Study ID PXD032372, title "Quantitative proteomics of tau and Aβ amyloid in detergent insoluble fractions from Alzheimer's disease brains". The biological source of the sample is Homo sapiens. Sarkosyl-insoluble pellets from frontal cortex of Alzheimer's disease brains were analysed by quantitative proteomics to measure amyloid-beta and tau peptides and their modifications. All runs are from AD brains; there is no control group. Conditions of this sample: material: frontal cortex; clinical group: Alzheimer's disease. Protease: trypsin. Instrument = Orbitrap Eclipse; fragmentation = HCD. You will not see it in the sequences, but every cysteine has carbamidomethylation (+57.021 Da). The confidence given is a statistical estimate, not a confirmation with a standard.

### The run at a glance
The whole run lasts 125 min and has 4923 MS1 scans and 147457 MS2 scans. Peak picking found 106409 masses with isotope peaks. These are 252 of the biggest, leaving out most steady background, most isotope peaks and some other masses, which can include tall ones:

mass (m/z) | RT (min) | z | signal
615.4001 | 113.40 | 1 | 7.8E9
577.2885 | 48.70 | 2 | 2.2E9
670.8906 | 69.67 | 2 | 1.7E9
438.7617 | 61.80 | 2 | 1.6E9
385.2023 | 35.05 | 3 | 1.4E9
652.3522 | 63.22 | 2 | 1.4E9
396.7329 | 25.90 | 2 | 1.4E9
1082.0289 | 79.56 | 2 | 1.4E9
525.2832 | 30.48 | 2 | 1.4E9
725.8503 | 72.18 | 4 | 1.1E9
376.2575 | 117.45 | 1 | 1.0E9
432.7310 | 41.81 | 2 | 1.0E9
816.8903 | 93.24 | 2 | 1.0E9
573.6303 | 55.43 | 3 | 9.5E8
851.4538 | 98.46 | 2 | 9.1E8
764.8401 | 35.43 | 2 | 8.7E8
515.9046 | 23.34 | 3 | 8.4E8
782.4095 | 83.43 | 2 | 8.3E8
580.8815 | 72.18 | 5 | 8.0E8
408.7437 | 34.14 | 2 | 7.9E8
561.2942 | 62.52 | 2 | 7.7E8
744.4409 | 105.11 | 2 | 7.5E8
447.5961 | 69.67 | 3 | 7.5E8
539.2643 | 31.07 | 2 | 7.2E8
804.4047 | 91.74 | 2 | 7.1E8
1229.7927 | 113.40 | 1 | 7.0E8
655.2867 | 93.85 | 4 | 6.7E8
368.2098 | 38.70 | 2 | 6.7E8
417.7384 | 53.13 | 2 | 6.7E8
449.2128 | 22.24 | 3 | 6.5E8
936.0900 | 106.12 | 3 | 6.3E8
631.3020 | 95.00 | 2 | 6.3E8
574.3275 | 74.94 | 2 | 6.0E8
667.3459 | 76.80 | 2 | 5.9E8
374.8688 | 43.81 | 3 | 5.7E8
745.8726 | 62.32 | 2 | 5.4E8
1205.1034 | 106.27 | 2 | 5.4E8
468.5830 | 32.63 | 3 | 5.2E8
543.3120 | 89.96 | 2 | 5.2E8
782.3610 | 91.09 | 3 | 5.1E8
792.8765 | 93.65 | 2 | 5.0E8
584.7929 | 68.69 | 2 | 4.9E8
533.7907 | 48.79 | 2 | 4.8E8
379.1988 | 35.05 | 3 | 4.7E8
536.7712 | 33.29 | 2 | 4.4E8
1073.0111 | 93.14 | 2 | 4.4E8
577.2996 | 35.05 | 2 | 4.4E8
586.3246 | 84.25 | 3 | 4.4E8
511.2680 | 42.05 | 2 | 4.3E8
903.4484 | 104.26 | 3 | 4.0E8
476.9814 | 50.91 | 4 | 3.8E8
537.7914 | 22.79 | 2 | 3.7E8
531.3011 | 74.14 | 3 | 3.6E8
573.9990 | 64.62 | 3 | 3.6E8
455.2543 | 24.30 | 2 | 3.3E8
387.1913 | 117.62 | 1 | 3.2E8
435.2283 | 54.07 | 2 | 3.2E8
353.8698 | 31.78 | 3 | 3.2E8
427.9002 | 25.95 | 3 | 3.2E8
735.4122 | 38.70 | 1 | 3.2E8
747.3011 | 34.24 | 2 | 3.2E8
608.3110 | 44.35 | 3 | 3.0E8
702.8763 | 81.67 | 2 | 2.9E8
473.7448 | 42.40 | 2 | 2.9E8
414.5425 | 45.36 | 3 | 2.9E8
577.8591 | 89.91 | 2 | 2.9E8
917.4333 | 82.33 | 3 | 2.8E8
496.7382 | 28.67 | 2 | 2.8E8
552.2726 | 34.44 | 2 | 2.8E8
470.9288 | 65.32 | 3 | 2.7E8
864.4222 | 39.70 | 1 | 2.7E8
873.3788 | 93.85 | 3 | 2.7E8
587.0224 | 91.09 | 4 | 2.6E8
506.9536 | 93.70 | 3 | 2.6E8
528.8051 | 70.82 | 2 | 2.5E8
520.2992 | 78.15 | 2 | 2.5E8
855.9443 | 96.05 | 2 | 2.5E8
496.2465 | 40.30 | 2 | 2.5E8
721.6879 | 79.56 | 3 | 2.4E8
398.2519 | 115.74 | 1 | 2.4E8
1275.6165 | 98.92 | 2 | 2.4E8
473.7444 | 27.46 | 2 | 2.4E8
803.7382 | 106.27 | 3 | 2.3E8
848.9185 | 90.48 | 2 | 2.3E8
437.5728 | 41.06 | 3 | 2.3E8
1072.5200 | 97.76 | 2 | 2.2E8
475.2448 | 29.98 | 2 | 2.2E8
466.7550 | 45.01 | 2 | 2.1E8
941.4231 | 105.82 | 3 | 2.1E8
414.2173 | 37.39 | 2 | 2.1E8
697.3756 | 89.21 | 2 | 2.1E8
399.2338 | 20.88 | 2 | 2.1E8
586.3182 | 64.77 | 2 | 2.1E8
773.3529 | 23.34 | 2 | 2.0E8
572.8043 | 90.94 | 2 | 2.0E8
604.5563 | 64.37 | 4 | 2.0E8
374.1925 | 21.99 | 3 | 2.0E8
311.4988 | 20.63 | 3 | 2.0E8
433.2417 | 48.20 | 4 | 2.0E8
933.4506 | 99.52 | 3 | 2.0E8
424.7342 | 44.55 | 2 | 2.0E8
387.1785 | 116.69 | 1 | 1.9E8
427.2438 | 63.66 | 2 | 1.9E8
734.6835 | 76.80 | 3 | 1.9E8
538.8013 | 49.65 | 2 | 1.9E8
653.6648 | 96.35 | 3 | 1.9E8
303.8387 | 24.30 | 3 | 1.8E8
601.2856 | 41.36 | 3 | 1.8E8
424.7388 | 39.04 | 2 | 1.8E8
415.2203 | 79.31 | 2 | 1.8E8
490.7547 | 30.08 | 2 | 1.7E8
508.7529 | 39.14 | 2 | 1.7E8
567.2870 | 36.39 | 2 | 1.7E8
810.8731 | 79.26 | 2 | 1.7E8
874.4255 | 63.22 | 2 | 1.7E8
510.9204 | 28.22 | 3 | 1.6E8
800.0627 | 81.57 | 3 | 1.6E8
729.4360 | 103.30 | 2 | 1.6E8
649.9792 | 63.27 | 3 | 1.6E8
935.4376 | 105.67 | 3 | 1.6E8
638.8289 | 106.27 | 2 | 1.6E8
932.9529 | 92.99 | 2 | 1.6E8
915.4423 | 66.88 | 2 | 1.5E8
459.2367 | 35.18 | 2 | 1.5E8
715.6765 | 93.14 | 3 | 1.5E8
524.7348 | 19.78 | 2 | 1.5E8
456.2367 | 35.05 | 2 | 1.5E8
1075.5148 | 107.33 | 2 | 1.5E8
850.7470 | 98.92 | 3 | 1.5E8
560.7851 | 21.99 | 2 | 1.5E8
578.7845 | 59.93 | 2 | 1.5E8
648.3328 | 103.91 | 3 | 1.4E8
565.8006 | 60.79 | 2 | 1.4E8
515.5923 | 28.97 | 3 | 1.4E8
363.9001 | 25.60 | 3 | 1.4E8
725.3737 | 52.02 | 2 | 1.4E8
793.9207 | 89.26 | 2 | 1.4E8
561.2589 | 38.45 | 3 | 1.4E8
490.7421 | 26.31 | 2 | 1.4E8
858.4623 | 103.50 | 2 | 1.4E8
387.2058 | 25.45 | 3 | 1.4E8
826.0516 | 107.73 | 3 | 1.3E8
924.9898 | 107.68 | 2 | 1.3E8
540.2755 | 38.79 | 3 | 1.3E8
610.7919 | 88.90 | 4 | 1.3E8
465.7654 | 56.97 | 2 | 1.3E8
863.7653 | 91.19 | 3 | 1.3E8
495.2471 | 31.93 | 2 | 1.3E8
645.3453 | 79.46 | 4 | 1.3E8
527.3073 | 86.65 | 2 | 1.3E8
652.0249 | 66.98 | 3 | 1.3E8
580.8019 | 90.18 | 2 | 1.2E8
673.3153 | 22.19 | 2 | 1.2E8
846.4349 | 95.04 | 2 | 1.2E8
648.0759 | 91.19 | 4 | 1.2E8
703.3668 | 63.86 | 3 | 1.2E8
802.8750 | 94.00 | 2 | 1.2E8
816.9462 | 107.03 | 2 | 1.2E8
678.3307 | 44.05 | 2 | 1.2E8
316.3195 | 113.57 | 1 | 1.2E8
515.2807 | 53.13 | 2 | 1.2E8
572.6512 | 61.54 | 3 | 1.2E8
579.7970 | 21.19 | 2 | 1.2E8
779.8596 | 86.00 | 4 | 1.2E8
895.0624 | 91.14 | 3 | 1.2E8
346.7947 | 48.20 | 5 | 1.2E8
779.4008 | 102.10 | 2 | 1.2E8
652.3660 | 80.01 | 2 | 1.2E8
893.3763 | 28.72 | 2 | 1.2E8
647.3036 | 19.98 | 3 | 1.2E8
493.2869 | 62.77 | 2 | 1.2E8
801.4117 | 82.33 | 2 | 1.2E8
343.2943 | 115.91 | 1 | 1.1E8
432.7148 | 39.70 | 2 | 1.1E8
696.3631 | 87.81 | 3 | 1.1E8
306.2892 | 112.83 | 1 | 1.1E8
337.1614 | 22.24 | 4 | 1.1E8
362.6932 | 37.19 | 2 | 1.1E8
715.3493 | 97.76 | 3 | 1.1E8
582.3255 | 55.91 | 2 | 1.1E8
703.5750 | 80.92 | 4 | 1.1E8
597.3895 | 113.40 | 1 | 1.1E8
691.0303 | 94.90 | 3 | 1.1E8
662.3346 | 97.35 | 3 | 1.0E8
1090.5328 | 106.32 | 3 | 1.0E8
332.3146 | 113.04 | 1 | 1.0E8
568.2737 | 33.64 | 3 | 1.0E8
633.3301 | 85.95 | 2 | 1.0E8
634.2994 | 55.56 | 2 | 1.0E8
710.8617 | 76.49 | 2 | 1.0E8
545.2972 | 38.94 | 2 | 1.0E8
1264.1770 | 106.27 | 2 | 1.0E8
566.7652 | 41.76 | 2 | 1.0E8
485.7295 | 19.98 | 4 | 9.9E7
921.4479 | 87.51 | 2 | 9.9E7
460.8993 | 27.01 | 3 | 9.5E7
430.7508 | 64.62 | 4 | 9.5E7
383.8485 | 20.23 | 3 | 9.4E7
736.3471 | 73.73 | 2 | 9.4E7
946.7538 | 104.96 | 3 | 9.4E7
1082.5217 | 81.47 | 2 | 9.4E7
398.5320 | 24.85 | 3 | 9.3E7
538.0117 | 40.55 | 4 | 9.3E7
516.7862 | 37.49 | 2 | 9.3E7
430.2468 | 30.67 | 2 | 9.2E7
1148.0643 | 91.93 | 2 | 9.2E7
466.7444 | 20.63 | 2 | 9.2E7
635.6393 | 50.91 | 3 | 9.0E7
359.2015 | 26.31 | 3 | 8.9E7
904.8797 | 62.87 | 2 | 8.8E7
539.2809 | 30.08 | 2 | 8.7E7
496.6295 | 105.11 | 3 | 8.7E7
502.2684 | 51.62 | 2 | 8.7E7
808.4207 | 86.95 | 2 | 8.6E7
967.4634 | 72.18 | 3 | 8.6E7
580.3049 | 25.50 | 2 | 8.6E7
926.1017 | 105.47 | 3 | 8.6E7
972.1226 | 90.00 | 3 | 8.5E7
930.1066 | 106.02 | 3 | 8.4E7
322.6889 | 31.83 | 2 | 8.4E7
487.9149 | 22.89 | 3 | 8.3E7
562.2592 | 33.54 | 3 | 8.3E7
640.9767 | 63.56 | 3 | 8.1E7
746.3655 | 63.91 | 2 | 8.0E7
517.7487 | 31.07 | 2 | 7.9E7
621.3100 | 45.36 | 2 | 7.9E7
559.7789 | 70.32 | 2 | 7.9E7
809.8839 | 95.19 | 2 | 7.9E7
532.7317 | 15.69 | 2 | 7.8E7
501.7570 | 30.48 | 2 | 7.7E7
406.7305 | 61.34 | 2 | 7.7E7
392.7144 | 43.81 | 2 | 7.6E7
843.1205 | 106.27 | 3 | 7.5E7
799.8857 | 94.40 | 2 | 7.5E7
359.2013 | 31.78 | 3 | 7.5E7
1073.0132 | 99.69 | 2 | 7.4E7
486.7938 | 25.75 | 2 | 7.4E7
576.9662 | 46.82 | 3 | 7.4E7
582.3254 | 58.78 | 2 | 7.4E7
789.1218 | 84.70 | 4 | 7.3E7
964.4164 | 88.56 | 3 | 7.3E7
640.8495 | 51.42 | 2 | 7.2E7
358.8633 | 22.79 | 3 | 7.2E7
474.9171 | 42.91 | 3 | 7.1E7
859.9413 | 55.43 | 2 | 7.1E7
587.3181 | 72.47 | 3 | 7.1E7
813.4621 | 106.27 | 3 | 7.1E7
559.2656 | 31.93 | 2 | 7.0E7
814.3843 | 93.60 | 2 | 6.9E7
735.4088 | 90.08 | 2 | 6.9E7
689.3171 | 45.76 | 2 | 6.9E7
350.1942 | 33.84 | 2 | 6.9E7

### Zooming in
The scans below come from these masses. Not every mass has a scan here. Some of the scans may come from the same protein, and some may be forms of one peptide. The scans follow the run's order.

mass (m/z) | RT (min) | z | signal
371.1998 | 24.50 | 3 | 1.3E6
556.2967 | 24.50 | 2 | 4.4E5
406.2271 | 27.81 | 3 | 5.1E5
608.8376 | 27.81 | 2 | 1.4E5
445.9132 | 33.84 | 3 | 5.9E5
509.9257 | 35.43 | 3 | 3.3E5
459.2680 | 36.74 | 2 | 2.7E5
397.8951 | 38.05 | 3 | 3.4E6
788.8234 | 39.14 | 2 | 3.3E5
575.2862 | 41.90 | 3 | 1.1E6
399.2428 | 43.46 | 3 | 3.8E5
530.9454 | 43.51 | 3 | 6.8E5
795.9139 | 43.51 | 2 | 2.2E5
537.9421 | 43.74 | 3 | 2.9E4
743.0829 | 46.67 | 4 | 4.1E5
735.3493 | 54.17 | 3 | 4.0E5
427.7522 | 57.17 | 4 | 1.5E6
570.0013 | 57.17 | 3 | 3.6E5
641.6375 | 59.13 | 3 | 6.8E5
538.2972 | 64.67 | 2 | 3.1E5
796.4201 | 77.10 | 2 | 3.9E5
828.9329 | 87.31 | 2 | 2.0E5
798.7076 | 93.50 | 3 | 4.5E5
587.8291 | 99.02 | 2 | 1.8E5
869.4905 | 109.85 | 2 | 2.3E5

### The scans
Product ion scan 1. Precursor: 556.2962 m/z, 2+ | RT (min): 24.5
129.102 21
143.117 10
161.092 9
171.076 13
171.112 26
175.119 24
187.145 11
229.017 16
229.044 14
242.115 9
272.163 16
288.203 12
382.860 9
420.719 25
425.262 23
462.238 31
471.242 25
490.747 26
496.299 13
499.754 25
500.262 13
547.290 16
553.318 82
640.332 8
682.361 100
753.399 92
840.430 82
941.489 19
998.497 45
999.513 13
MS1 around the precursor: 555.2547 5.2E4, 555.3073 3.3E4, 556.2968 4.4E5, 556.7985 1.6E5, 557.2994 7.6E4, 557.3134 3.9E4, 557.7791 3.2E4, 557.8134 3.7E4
Call: LGTSAEGAHLR (confident, 99%)
Peak identities:
* 143.117 = a2
* 171.112 = b2
* 175.119 = y1
* 272.163 = b3
* 288.203 = y2
* 420.719 = y8(2+)
* 425.262 = y3
* 462.238 = y9-H2O(2+)
* 471.242 = y9(2+)
* 490.747 = y10-H2O(2+)
* 496.299 = y4
* 499.754 = y10(2+)
* 547.290 = prec-H2O(2+)
* 553.318 = y5
* 682.361 = y6
* 753.399 = y7
* 840.430 = y8
* 941.489 = y9
* 998.497 = y10

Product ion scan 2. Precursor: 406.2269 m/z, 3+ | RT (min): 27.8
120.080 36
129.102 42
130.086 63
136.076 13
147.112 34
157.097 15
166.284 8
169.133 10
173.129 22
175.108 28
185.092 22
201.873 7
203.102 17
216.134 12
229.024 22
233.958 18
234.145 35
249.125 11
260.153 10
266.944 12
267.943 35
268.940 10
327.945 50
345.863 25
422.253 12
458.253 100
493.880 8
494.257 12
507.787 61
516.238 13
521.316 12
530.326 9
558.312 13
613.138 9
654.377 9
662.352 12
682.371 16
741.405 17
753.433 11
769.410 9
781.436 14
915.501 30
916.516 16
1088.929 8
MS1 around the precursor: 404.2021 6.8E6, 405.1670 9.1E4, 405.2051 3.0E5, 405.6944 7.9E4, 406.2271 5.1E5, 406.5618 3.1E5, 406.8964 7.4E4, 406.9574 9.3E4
Call: TTVPRPAPYSK (confident, 99%)
Peak identities:
* 129.102 = y1-H2O
* 130.086 = y1-NH3
* 136.076 = Y immonium
* 147.112 = y1
* 175.108 = a2
* 185.092 = b2-H2O
* 203.102 = b2
* 216.134 = y2-H2O
* 234.145 = y2
* 422.253 = internal PRPA
* 458.253 = y8(2+)
* 494.257 = y4
* 507.787 = y9(2+)
* 558.312 = y10(2+)
* 662.352 = y6
* 915.501 = y8

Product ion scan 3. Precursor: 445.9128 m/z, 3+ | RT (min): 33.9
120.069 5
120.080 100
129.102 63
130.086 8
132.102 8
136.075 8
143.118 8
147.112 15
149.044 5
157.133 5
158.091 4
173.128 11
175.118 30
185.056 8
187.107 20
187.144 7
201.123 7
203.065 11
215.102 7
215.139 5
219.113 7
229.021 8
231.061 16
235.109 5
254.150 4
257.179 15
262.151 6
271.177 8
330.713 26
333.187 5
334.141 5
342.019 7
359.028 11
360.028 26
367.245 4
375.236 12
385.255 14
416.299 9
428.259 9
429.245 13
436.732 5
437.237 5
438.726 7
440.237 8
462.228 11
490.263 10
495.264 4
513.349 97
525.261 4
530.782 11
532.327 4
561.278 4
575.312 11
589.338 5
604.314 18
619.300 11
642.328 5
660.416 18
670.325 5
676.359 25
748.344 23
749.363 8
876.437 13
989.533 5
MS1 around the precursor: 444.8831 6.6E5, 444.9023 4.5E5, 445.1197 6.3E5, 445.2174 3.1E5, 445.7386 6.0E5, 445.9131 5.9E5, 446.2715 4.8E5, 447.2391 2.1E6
Call: KFALKEEDISR (confident, 99%)
Peak identities:
* 120.080 = F immonium
* 158.091 = y1-NH3
* 175.118 = y1
* 262.151 = y2
* 375.236 = y3
* 438.726 = y7(2+)
* 440.237 = prec-NH3(3+)
* 490.263 = y4
* 495.264 = y8(2+)
* 530.782 = y9(2+)
* 604.314 = y10(2+)
* 619.300 = y5
* 748.344 = y6
* 876.437 = y7
* 989.533 = y8
Likely co-fragmented peptide: DVTLEASR [z=2] - b2 215.102, y3 333.187, y4 462.228, y5 575.312, y6 676.359

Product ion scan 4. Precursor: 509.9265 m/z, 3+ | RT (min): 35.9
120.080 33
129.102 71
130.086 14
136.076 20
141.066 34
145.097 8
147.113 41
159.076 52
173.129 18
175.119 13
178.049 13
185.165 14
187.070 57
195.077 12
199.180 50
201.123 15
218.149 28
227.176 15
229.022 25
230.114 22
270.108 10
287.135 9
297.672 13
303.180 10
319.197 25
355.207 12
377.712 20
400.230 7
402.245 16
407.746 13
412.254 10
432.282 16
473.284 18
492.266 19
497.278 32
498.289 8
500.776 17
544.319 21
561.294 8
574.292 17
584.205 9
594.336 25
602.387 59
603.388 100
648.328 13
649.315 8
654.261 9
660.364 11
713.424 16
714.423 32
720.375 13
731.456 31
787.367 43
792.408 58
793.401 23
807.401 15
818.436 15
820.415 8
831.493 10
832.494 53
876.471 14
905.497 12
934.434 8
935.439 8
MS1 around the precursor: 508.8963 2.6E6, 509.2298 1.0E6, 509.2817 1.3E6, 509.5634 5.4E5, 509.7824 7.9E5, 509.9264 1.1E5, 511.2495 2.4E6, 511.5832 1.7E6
Call: RQNSVSDFPPPAGR (fairly confident, 90%)
Peak identities:
* 120.080 = F immonium
* 175.119 = y1
* 297.672 = y6(2+)
* 303.180 = y3
* 400.230 = y4
* 497.278 = y5
* 594.336 = y6
* 787.367 = b7
* 934.434 = b8
* 935.439 = b8 M+1

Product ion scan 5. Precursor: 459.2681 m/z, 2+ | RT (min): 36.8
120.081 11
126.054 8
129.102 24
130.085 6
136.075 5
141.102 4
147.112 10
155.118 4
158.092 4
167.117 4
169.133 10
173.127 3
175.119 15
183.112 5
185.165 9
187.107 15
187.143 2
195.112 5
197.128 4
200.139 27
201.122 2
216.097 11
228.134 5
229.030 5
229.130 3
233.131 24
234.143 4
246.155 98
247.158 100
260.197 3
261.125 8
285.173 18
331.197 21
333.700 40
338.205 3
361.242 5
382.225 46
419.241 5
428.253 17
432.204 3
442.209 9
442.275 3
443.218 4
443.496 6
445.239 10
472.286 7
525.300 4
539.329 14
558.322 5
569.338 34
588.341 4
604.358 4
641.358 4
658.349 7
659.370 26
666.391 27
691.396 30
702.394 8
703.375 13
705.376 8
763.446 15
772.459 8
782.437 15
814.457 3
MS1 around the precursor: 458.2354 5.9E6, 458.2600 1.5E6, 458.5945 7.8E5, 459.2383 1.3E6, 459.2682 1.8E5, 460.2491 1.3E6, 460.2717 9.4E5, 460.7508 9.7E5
Call: NTIVETLK (tentative, 50%)
Peak identities:
* 129.102 = y1-H2O
* 130.085 = y1-NH3
* 147.112 = y1
* 216.097 = b2
* 260.197 = y2
* 361.242 = y3
* 428.253 = b4
* 658.349 = b6
Likely co-fragmented peptide: M(+15.99)LTINPSK [z=2] - y2 234.143, b2 261.125, y3 331.197, y4 445.239, y5 558.322, y6 659.370, y7 772.459

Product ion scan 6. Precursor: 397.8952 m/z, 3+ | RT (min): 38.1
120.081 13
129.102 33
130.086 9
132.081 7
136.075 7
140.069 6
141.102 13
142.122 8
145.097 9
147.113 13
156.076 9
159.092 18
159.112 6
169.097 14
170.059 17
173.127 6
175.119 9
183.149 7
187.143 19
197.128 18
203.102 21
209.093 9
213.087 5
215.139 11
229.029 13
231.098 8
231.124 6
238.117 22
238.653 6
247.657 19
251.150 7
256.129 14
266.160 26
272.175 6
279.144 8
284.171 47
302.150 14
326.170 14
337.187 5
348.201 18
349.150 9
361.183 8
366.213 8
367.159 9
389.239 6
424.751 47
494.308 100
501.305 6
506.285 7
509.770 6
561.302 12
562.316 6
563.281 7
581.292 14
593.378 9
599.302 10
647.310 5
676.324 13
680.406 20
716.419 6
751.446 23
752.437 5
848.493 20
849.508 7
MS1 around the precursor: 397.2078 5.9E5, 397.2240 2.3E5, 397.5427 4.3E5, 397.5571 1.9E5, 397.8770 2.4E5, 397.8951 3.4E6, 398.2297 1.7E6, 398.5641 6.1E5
Call: LTEPASVPIHK (confident, 99%)
Peak identities:
* 129.102 = y1-H2O
* 130.086 = y1-NH3
* 141.102 = internal PA-CO
* 147.113 = y1
* 169.097 = internal PA
* 187.143 = a2
* 197.128 = b2-H2O
* 203.102 = internal TE-CO
* 213.087 = internal TE-H2O
* 215.139 = b2
* 231.098 = internal TE
* 238.117 = internal PAS-H2O
* 247.657 = y4(2+)
* 251.150 = internal IH
* 256.129 = internal PAS
* 266.160 = y2-H2O
* 284.171 = y2
* 326.170 = b3-H2O
* 348.201 = internal PIH
* 424.751 = y8(2+)
* 494.308 = y4
* 581.292 = b6-H2O
* 593.378 = y5
* 599.302 = b6
* 680.406 = y6
* 751.446 = y7
* 848.493 = y8

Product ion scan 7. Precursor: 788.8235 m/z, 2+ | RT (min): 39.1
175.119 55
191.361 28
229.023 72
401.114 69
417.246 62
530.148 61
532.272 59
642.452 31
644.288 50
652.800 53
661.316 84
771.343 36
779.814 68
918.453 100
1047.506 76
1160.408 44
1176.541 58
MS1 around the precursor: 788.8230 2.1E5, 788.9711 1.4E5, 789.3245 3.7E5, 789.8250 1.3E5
Call: CEQ(-17.03)EEEKEDLER (leaning, 75%)
Peak identities:
* 175.119 = y1
* 401.114 = b3
* 417.246 = y3
* 532.272 = y4
* 644.288 = y10(2+)
* 661.316 = y5
* 779.814 = prec-H2O(2+)
* 918.453 = y7
* 1047.506 = y8
* 1160.408 = b9
* 1176.541 = y9

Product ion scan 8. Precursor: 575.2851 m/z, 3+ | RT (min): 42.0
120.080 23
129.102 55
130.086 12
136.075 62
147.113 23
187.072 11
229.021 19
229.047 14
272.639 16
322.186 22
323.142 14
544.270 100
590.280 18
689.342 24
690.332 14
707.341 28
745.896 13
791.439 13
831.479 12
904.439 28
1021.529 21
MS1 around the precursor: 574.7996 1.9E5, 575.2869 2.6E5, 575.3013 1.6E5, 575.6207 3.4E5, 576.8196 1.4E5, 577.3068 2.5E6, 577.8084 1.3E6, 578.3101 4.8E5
Call: KTSASDVTNIYPGDAGK (fairly confident, 90%)
Peak identities:
* 129.102 = y1-H2O
* 130.086 = y1-NH3
* 136.075 = Y immonium
* 147.113 = y1
* 187.072 = internal DA
* 272.639 = y6(2+)
* 544.270 = y6
* 590.280 = b6
* 689.342 = b7
* 707.341 = y7
* 904.439 = b9

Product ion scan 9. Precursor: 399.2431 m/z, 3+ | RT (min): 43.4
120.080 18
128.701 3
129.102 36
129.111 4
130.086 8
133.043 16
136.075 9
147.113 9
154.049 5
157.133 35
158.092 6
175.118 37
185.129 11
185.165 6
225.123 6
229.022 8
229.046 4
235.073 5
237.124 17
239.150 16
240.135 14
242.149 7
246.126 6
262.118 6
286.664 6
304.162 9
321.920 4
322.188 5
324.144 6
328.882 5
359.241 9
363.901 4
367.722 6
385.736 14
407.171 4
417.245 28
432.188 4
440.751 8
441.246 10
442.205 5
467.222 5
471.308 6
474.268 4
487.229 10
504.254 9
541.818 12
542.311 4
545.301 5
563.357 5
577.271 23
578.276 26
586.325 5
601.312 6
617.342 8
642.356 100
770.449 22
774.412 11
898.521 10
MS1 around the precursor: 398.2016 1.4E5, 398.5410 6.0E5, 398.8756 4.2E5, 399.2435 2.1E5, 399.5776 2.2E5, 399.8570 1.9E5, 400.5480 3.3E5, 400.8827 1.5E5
Call: LAIQKPADLAR (confident, 99%)
Peak identities:
* 157.133 = a2
* 158.092 = y1-NH3
* 175.118 = y1
* 185.129 = b2
* 242.149 = internal IQ
* 359.241 = y3
* 385.736 = y7(2+)
* 440.751 = y8-H2O(2+)
* 441.246 = y8-NH3(2+)
* 474.268 = y4
* 541.818 = y10(2+)
* 545.301 = y5
* 642.356 = y6
* 770.449 = y7
* 898.521 = y8

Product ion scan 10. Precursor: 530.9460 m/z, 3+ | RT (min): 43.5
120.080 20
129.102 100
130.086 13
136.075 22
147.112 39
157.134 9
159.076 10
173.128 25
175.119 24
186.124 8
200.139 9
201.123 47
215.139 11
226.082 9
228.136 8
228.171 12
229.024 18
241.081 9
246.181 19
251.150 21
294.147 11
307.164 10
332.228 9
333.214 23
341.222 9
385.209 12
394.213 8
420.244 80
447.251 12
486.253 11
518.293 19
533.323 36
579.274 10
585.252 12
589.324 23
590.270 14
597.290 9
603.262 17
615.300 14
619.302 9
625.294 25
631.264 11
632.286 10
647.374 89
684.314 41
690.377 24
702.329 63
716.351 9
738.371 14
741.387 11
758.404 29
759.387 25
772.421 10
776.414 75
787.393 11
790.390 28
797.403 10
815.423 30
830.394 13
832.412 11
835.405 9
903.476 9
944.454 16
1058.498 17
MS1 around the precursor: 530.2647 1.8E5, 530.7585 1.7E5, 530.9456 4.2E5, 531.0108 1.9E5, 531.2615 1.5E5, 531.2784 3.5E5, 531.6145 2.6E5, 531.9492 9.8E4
Call: VKEEESLENISSVK (confident, 99%)
Peak identities:
* 129.102 = y1-H2O
* 130.086 = y1-NH3
* 147.112 = y1
* 173.128 = internal SL-CO
* 200.139 = internal NI-CO
* 201.123 = internal SL
* 228.136 = internal NI
* 228.171 = b2
* 246.181 = y2
* 333.214 = y3
* 420.244 = y4
* 486.253 = b4
* 533.323 = y5
* 597.290 = b5-H2O
* 615.300 = b5
* 647.374 = y6
* 684.314 = b6-H2O
* 702.329 = b6
* 758.404 = y7-H2O
* 759.387 = y7-NH3
* 776.414 = y7
* 797.403 = b7-H2O
* 815.423 = b7
* 944.454 = b8
* 1058.498 = b9

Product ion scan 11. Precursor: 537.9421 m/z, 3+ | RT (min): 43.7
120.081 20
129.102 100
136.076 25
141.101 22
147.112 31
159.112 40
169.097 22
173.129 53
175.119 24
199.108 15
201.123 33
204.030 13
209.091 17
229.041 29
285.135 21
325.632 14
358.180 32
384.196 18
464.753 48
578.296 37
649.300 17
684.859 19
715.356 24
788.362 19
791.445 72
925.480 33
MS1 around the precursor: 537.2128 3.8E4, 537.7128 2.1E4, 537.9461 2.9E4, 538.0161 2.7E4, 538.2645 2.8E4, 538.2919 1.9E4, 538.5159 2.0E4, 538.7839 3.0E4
Call: DKDLNTPLHLACSK (fairly confident, 90%)
Peak identities:
* 129.102 = y1-H2O
* 147.112 = y1
* 285.135 = b5-NH3(2+)
* 358.180 = y6(2+)
* 578.296 = y5
* 684.859 = y12(2+)
* 715.356 = y6
* 925.480 = y8

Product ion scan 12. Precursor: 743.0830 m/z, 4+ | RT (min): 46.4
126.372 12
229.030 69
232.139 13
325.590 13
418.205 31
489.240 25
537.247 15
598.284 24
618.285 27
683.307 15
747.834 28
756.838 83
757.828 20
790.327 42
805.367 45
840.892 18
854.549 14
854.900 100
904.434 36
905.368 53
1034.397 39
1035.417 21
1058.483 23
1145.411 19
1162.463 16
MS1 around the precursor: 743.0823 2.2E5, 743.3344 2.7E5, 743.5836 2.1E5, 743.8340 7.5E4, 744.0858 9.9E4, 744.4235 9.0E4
Call: FPDREENAVHSTEPVVQEN(+0.98)GDEAGEGR (confident, 99%)
Peak identities:
* 232.139 = y2
* 418.205 = y4
* 489.240 = y5
* 537.247 = b14(3+)
* 598.284 = b10(2+)
* 618.285 = y6
* 683.307 = b12-H2O(2+)
* 747.834 = b13-H2O(2+)
* 756.838 = b13(2+)
* 790.327 = y8
* 805.367 = b14(2+)
* 854.900 = b15(2+)
* 904.434 = b16(2+)
* 905.368 = y9
* 1034.397 = y10
* 1058.483 = b9
* 1162.463 = y11

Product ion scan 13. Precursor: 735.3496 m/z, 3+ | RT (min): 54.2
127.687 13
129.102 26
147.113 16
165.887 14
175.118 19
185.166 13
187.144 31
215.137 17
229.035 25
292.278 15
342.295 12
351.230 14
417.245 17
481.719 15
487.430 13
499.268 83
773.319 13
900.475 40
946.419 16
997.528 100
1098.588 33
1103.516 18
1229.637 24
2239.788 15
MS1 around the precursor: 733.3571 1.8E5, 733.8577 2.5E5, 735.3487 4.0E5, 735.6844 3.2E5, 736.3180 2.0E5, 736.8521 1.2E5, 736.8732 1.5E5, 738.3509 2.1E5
Call: LTESSDEAAAMTPPEEELKR (fairly confident, 90%)
Peak identities:
* 175.118 = y1
* 187.144 = a2
* 215.137 = b2
* 499.268 = y8(2+)
* 900.475 = y7
* 997.528 = y8

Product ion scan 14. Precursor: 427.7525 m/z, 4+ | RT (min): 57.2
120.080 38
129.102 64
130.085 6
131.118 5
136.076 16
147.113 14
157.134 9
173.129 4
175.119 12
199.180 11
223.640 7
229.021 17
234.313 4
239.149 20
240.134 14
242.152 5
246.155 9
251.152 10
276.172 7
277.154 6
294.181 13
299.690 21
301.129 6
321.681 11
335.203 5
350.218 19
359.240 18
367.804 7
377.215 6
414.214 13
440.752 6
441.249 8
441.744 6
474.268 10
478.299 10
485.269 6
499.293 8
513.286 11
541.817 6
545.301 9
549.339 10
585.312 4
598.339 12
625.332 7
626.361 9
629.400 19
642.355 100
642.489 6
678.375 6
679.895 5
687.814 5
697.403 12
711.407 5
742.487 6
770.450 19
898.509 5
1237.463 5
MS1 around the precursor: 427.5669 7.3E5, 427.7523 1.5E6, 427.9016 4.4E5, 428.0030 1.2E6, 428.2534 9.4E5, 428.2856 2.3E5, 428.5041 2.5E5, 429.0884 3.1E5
Compared with scan 9, this peptide measures about 512.27 Da heavier. The peaks in common include that scan's y1, y3, y4, y5, y6, y7, y8 and y10(2+). Moved by the same mass: scan 9's b2 to 697.403 (b6 here).
Call: VLHYLAIQKPADLAR (confident, 99%)
Peak identities:
* 136.076 = Y immonium
* 175.119 = y1
* 242.152 = internal IQ
* 246.155 = y2
* 251.152 = internal LH
* 277.154 = internal YL
* 301.129 = internal HY
* 321.681 = y6(2+)
* 350.218 = b3
* 359.240 = y3
* 377.215 = y7-NH3(2+)
* 414.214 = internal LHY
* 440.752 = y8-H2O(2+)
* 441.249 = y8-NH3(2+)
* 474.268 = y4
* 513.286 = b4
* 541.817 = y10(2+)
* 545.301 = y5
* 625.332 = y6-NH3
* 626.361 = b5
* 642.355 = y6
* 679.895 = y12(2+)
* 697.403 = b6
* 770.450 = y7
* 898.509 = y8

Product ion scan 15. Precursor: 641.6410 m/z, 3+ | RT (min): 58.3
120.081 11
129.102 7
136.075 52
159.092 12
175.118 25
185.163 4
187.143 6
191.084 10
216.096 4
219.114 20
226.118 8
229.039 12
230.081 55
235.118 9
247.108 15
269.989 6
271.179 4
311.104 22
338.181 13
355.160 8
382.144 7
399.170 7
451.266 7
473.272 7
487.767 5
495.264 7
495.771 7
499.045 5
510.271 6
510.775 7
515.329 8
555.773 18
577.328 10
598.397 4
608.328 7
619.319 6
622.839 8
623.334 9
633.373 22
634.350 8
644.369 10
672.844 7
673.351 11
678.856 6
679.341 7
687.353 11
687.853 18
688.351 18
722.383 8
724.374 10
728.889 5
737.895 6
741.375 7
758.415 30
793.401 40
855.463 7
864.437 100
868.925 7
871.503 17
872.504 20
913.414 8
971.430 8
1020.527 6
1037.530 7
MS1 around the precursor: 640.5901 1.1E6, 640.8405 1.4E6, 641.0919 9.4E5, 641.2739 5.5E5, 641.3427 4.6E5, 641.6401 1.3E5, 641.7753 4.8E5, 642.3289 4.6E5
Call: unknown

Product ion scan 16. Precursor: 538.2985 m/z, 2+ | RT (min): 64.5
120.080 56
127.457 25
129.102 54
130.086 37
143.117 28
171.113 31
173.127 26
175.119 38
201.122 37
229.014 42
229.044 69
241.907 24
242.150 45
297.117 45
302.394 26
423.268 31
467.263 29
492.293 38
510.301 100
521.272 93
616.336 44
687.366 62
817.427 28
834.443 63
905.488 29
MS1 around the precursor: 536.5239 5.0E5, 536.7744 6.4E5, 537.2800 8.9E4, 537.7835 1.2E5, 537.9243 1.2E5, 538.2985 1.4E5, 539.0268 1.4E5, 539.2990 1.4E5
Call: GLAFAEIQAR (confident, 99%)
Peak identities:
* 120.080 = F immonium
* 143.117 = a2
* 171.113 = b2
* 175.119 = y1
* 242.150 = b3
* 616.336 = y5
* 687.366 = y6
* 817.427 = y7-NH3
* 834.443 = y7
* 905.488 = y8

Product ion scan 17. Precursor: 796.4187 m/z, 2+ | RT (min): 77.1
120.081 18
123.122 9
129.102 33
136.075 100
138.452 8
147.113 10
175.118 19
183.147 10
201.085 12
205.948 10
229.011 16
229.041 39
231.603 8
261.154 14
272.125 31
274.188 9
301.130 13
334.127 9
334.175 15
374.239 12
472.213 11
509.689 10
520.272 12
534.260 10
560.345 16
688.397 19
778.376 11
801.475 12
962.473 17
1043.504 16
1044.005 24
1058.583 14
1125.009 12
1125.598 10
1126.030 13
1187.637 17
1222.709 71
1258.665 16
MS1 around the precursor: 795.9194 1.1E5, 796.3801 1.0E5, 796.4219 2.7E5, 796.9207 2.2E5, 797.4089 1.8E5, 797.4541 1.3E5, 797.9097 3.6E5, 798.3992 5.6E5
Call: LGYAEEQIQSVLNK (confident, 99%)
Peak identities:
* 129.102 = y1-H2O
* 136.075 = Y immonium
* 147.113 = y1
* 261.154 = y2
* 334.175 = b3
* 374.239 = y3
* 534.260 = b5
* 560.345 = y5
* 688.397 = y6
* 801.475 = y7
* 1058.583 = y9
* 1187.637 = y10
* 1258.665 = y11

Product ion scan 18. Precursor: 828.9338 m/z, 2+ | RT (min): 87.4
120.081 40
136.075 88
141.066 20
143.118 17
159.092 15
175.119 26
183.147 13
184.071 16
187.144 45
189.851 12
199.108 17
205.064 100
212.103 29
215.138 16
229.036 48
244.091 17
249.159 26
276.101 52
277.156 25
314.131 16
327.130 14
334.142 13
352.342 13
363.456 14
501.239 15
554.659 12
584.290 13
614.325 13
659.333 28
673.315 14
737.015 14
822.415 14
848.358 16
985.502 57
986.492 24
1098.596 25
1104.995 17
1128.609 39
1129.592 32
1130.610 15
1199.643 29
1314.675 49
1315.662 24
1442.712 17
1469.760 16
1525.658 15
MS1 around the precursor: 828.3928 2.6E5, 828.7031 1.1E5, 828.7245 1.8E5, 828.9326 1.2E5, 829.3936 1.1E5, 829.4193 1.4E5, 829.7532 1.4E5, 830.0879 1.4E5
Call: TLQDTLSNAVIYYR (confident, 99%)
Peak identities:
* 136.075 = Y immonium
* 175.119 = y1
* 187.144 = a2
* 215.138 = b2
* 501.239 = y3
* 614.325 = y4
* 985.502 = y8
* 1098.596 = y9
* 1199.643 = y10
* 1314.675 = y11
* 1442.712 = y12

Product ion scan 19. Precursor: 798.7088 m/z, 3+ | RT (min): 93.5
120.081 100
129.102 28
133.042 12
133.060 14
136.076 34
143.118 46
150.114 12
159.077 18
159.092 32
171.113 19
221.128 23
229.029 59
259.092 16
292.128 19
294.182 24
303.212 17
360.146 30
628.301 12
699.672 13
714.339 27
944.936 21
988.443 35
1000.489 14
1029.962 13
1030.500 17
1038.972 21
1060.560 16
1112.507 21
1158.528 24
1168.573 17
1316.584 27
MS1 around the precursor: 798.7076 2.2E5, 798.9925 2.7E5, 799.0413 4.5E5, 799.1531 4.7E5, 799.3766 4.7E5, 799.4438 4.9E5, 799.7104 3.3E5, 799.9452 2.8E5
Call: GIFTSGTWEEKSDEISFADFK (fairly confident, 90%)
Peak identities:
* 120.081 = F immonium
* 129.102 = y1-H2O
* 143.118 = a2
* 159.077 = internal GT
* 159.092 = W immonium
* 171.113 = b2
* 259.092 = internal EE
* 294.182 = y2
* 714.339 = y6
* 944.936 = y16(2+)
* 988.443 = y17(2+)
* 1029.962 = y18-H2O(2+)
* 1038.972 = y18(2+)
* 1112.507 = y19(2+)
* 1158.528 = y10

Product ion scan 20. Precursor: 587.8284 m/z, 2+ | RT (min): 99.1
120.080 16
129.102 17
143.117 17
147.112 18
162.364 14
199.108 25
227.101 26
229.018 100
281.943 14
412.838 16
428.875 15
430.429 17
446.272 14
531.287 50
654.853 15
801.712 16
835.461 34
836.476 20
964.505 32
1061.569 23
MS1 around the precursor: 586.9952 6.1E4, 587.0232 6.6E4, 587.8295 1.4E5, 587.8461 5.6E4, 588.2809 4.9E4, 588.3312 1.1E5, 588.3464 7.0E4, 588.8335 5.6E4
Call: IPEFELLWK (fairly confident, 95%)
Peak identities:
* 120.080 = F immonium
* 129.102 = y1-H2O
* 147.112 = y1
* 446.272 = y3
* 531.287 = y8(2+)
* 835.461 = y6
* 964.505 = y7
* 1061.569 = y8

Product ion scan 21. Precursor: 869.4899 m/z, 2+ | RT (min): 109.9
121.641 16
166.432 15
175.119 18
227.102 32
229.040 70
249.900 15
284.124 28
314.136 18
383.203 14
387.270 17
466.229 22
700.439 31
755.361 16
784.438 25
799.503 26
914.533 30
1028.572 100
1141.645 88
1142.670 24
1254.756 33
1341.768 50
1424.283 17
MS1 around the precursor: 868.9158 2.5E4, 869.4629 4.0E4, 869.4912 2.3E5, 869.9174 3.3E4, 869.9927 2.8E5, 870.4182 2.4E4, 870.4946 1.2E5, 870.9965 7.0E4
Call: LGPESLINDVLAELVR (confident, 99%)
Peak identities:
* 175.119 = y1
* 227.102 = internal PE
* 284.124 = internal GPE
* 314.136 = internal PES
* 387.270 = y3
* 466.229 = b5-H2O
* 700.439 = y6
* 784.438 = y14(2+)
* 799.503 = y7
* 914.533 = y8
* 1028.572 = y9
* 1141.645 = y10
* 1254.756 = y11
* 1341.768 = y12

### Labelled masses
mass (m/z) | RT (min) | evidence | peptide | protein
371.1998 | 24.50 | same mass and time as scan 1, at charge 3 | LGTSAEGAHLR | RAB3GAP1
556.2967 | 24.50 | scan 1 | LGTSAEGAHLR | RAB3GAP1
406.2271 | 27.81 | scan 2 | TTVPRPAPYSK | RAB3GAP1
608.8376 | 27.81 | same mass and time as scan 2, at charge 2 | TTVPRPAPYSK | RAB3GAP1
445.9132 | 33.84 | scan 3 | KFALKEEDISR | MTFR1L
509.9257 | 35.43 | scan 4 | RQNSVSDFPPPAGR | RAB3GAP1
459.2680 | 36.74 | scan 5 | NTIVETLK (uncertain) | TRIP11, if the peptide is right
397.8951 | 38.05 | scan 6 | LTEPASVPIHK | RAB3GAP1
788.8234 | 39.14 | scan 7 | CEQ(-17.03)EEEKEDLER (uncertain) | RAB3GAP1, if the peptide is right
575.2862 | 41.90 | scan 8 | KTSASDVTNIYPGDAGK | RAB3GAP1
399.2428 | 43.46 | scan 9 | LAIQKPADLAR | RAB3GAP1
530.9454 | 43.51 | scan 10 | VKEEESLENISSVK | RAB3GAP1
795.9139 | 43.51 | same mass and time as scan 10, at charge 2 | VKEEESLENISSVK | RAB3GAP1
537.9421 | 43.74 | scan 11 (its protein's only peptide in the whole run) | DKDLNTPLHLACSK | ANKRD44 (rests on one peptide)
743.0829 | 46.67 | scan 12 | FPDREENAVHSTEPVVQEN(+0.98)GDEAGEGR | HDLBP
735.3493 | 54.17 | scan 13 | LTESSDEAAAMTPPEEELKR | a variant or close relative of RAB3GAP1
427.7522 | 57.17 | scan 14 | VLHYLAIQKPADLAR | RAB3GAP1
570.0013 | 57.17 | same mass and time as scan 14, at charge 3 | VLHYLAIQKPADLAR | RAB3GAP1
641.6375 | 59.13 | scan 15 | no label | -
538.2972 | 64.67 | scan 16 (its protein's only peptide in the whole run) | GLAFAEIQAR | PTPRU (rests on one peptide)
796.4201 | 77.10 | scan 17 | LGYAEEQIQSVLNK | ZC3H12B
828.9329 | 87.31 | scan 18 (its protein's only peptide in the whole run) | TLQDTLSNAVIYYR | KBTBD4 (rests on one peptide)
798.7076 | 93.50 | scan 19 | GIFTSGTWEEKSDEISFADFK | RAB3GAP1
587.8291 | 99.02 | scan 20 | IPEFELLWK | INTS3
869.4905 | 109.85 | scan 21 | LGPESLINDVLAELVR | ZC3H12B

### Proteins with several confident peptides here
- Scans 1, 2, 4, 6, 8, 9, 10, 13, 14 and 19: 10 peptides of Rab3 GTPase-activating protein catalytic subunit (RAB3GAP1, Q15042) or of its close relatives. Scan 7 may belong here too.
- Scans 17 and 21: 2 peptides of Probable ribonuclease ZC3H12B (ZC3H12B, Q5HYM0). These scans cover residues 118-147 of its 836 residues.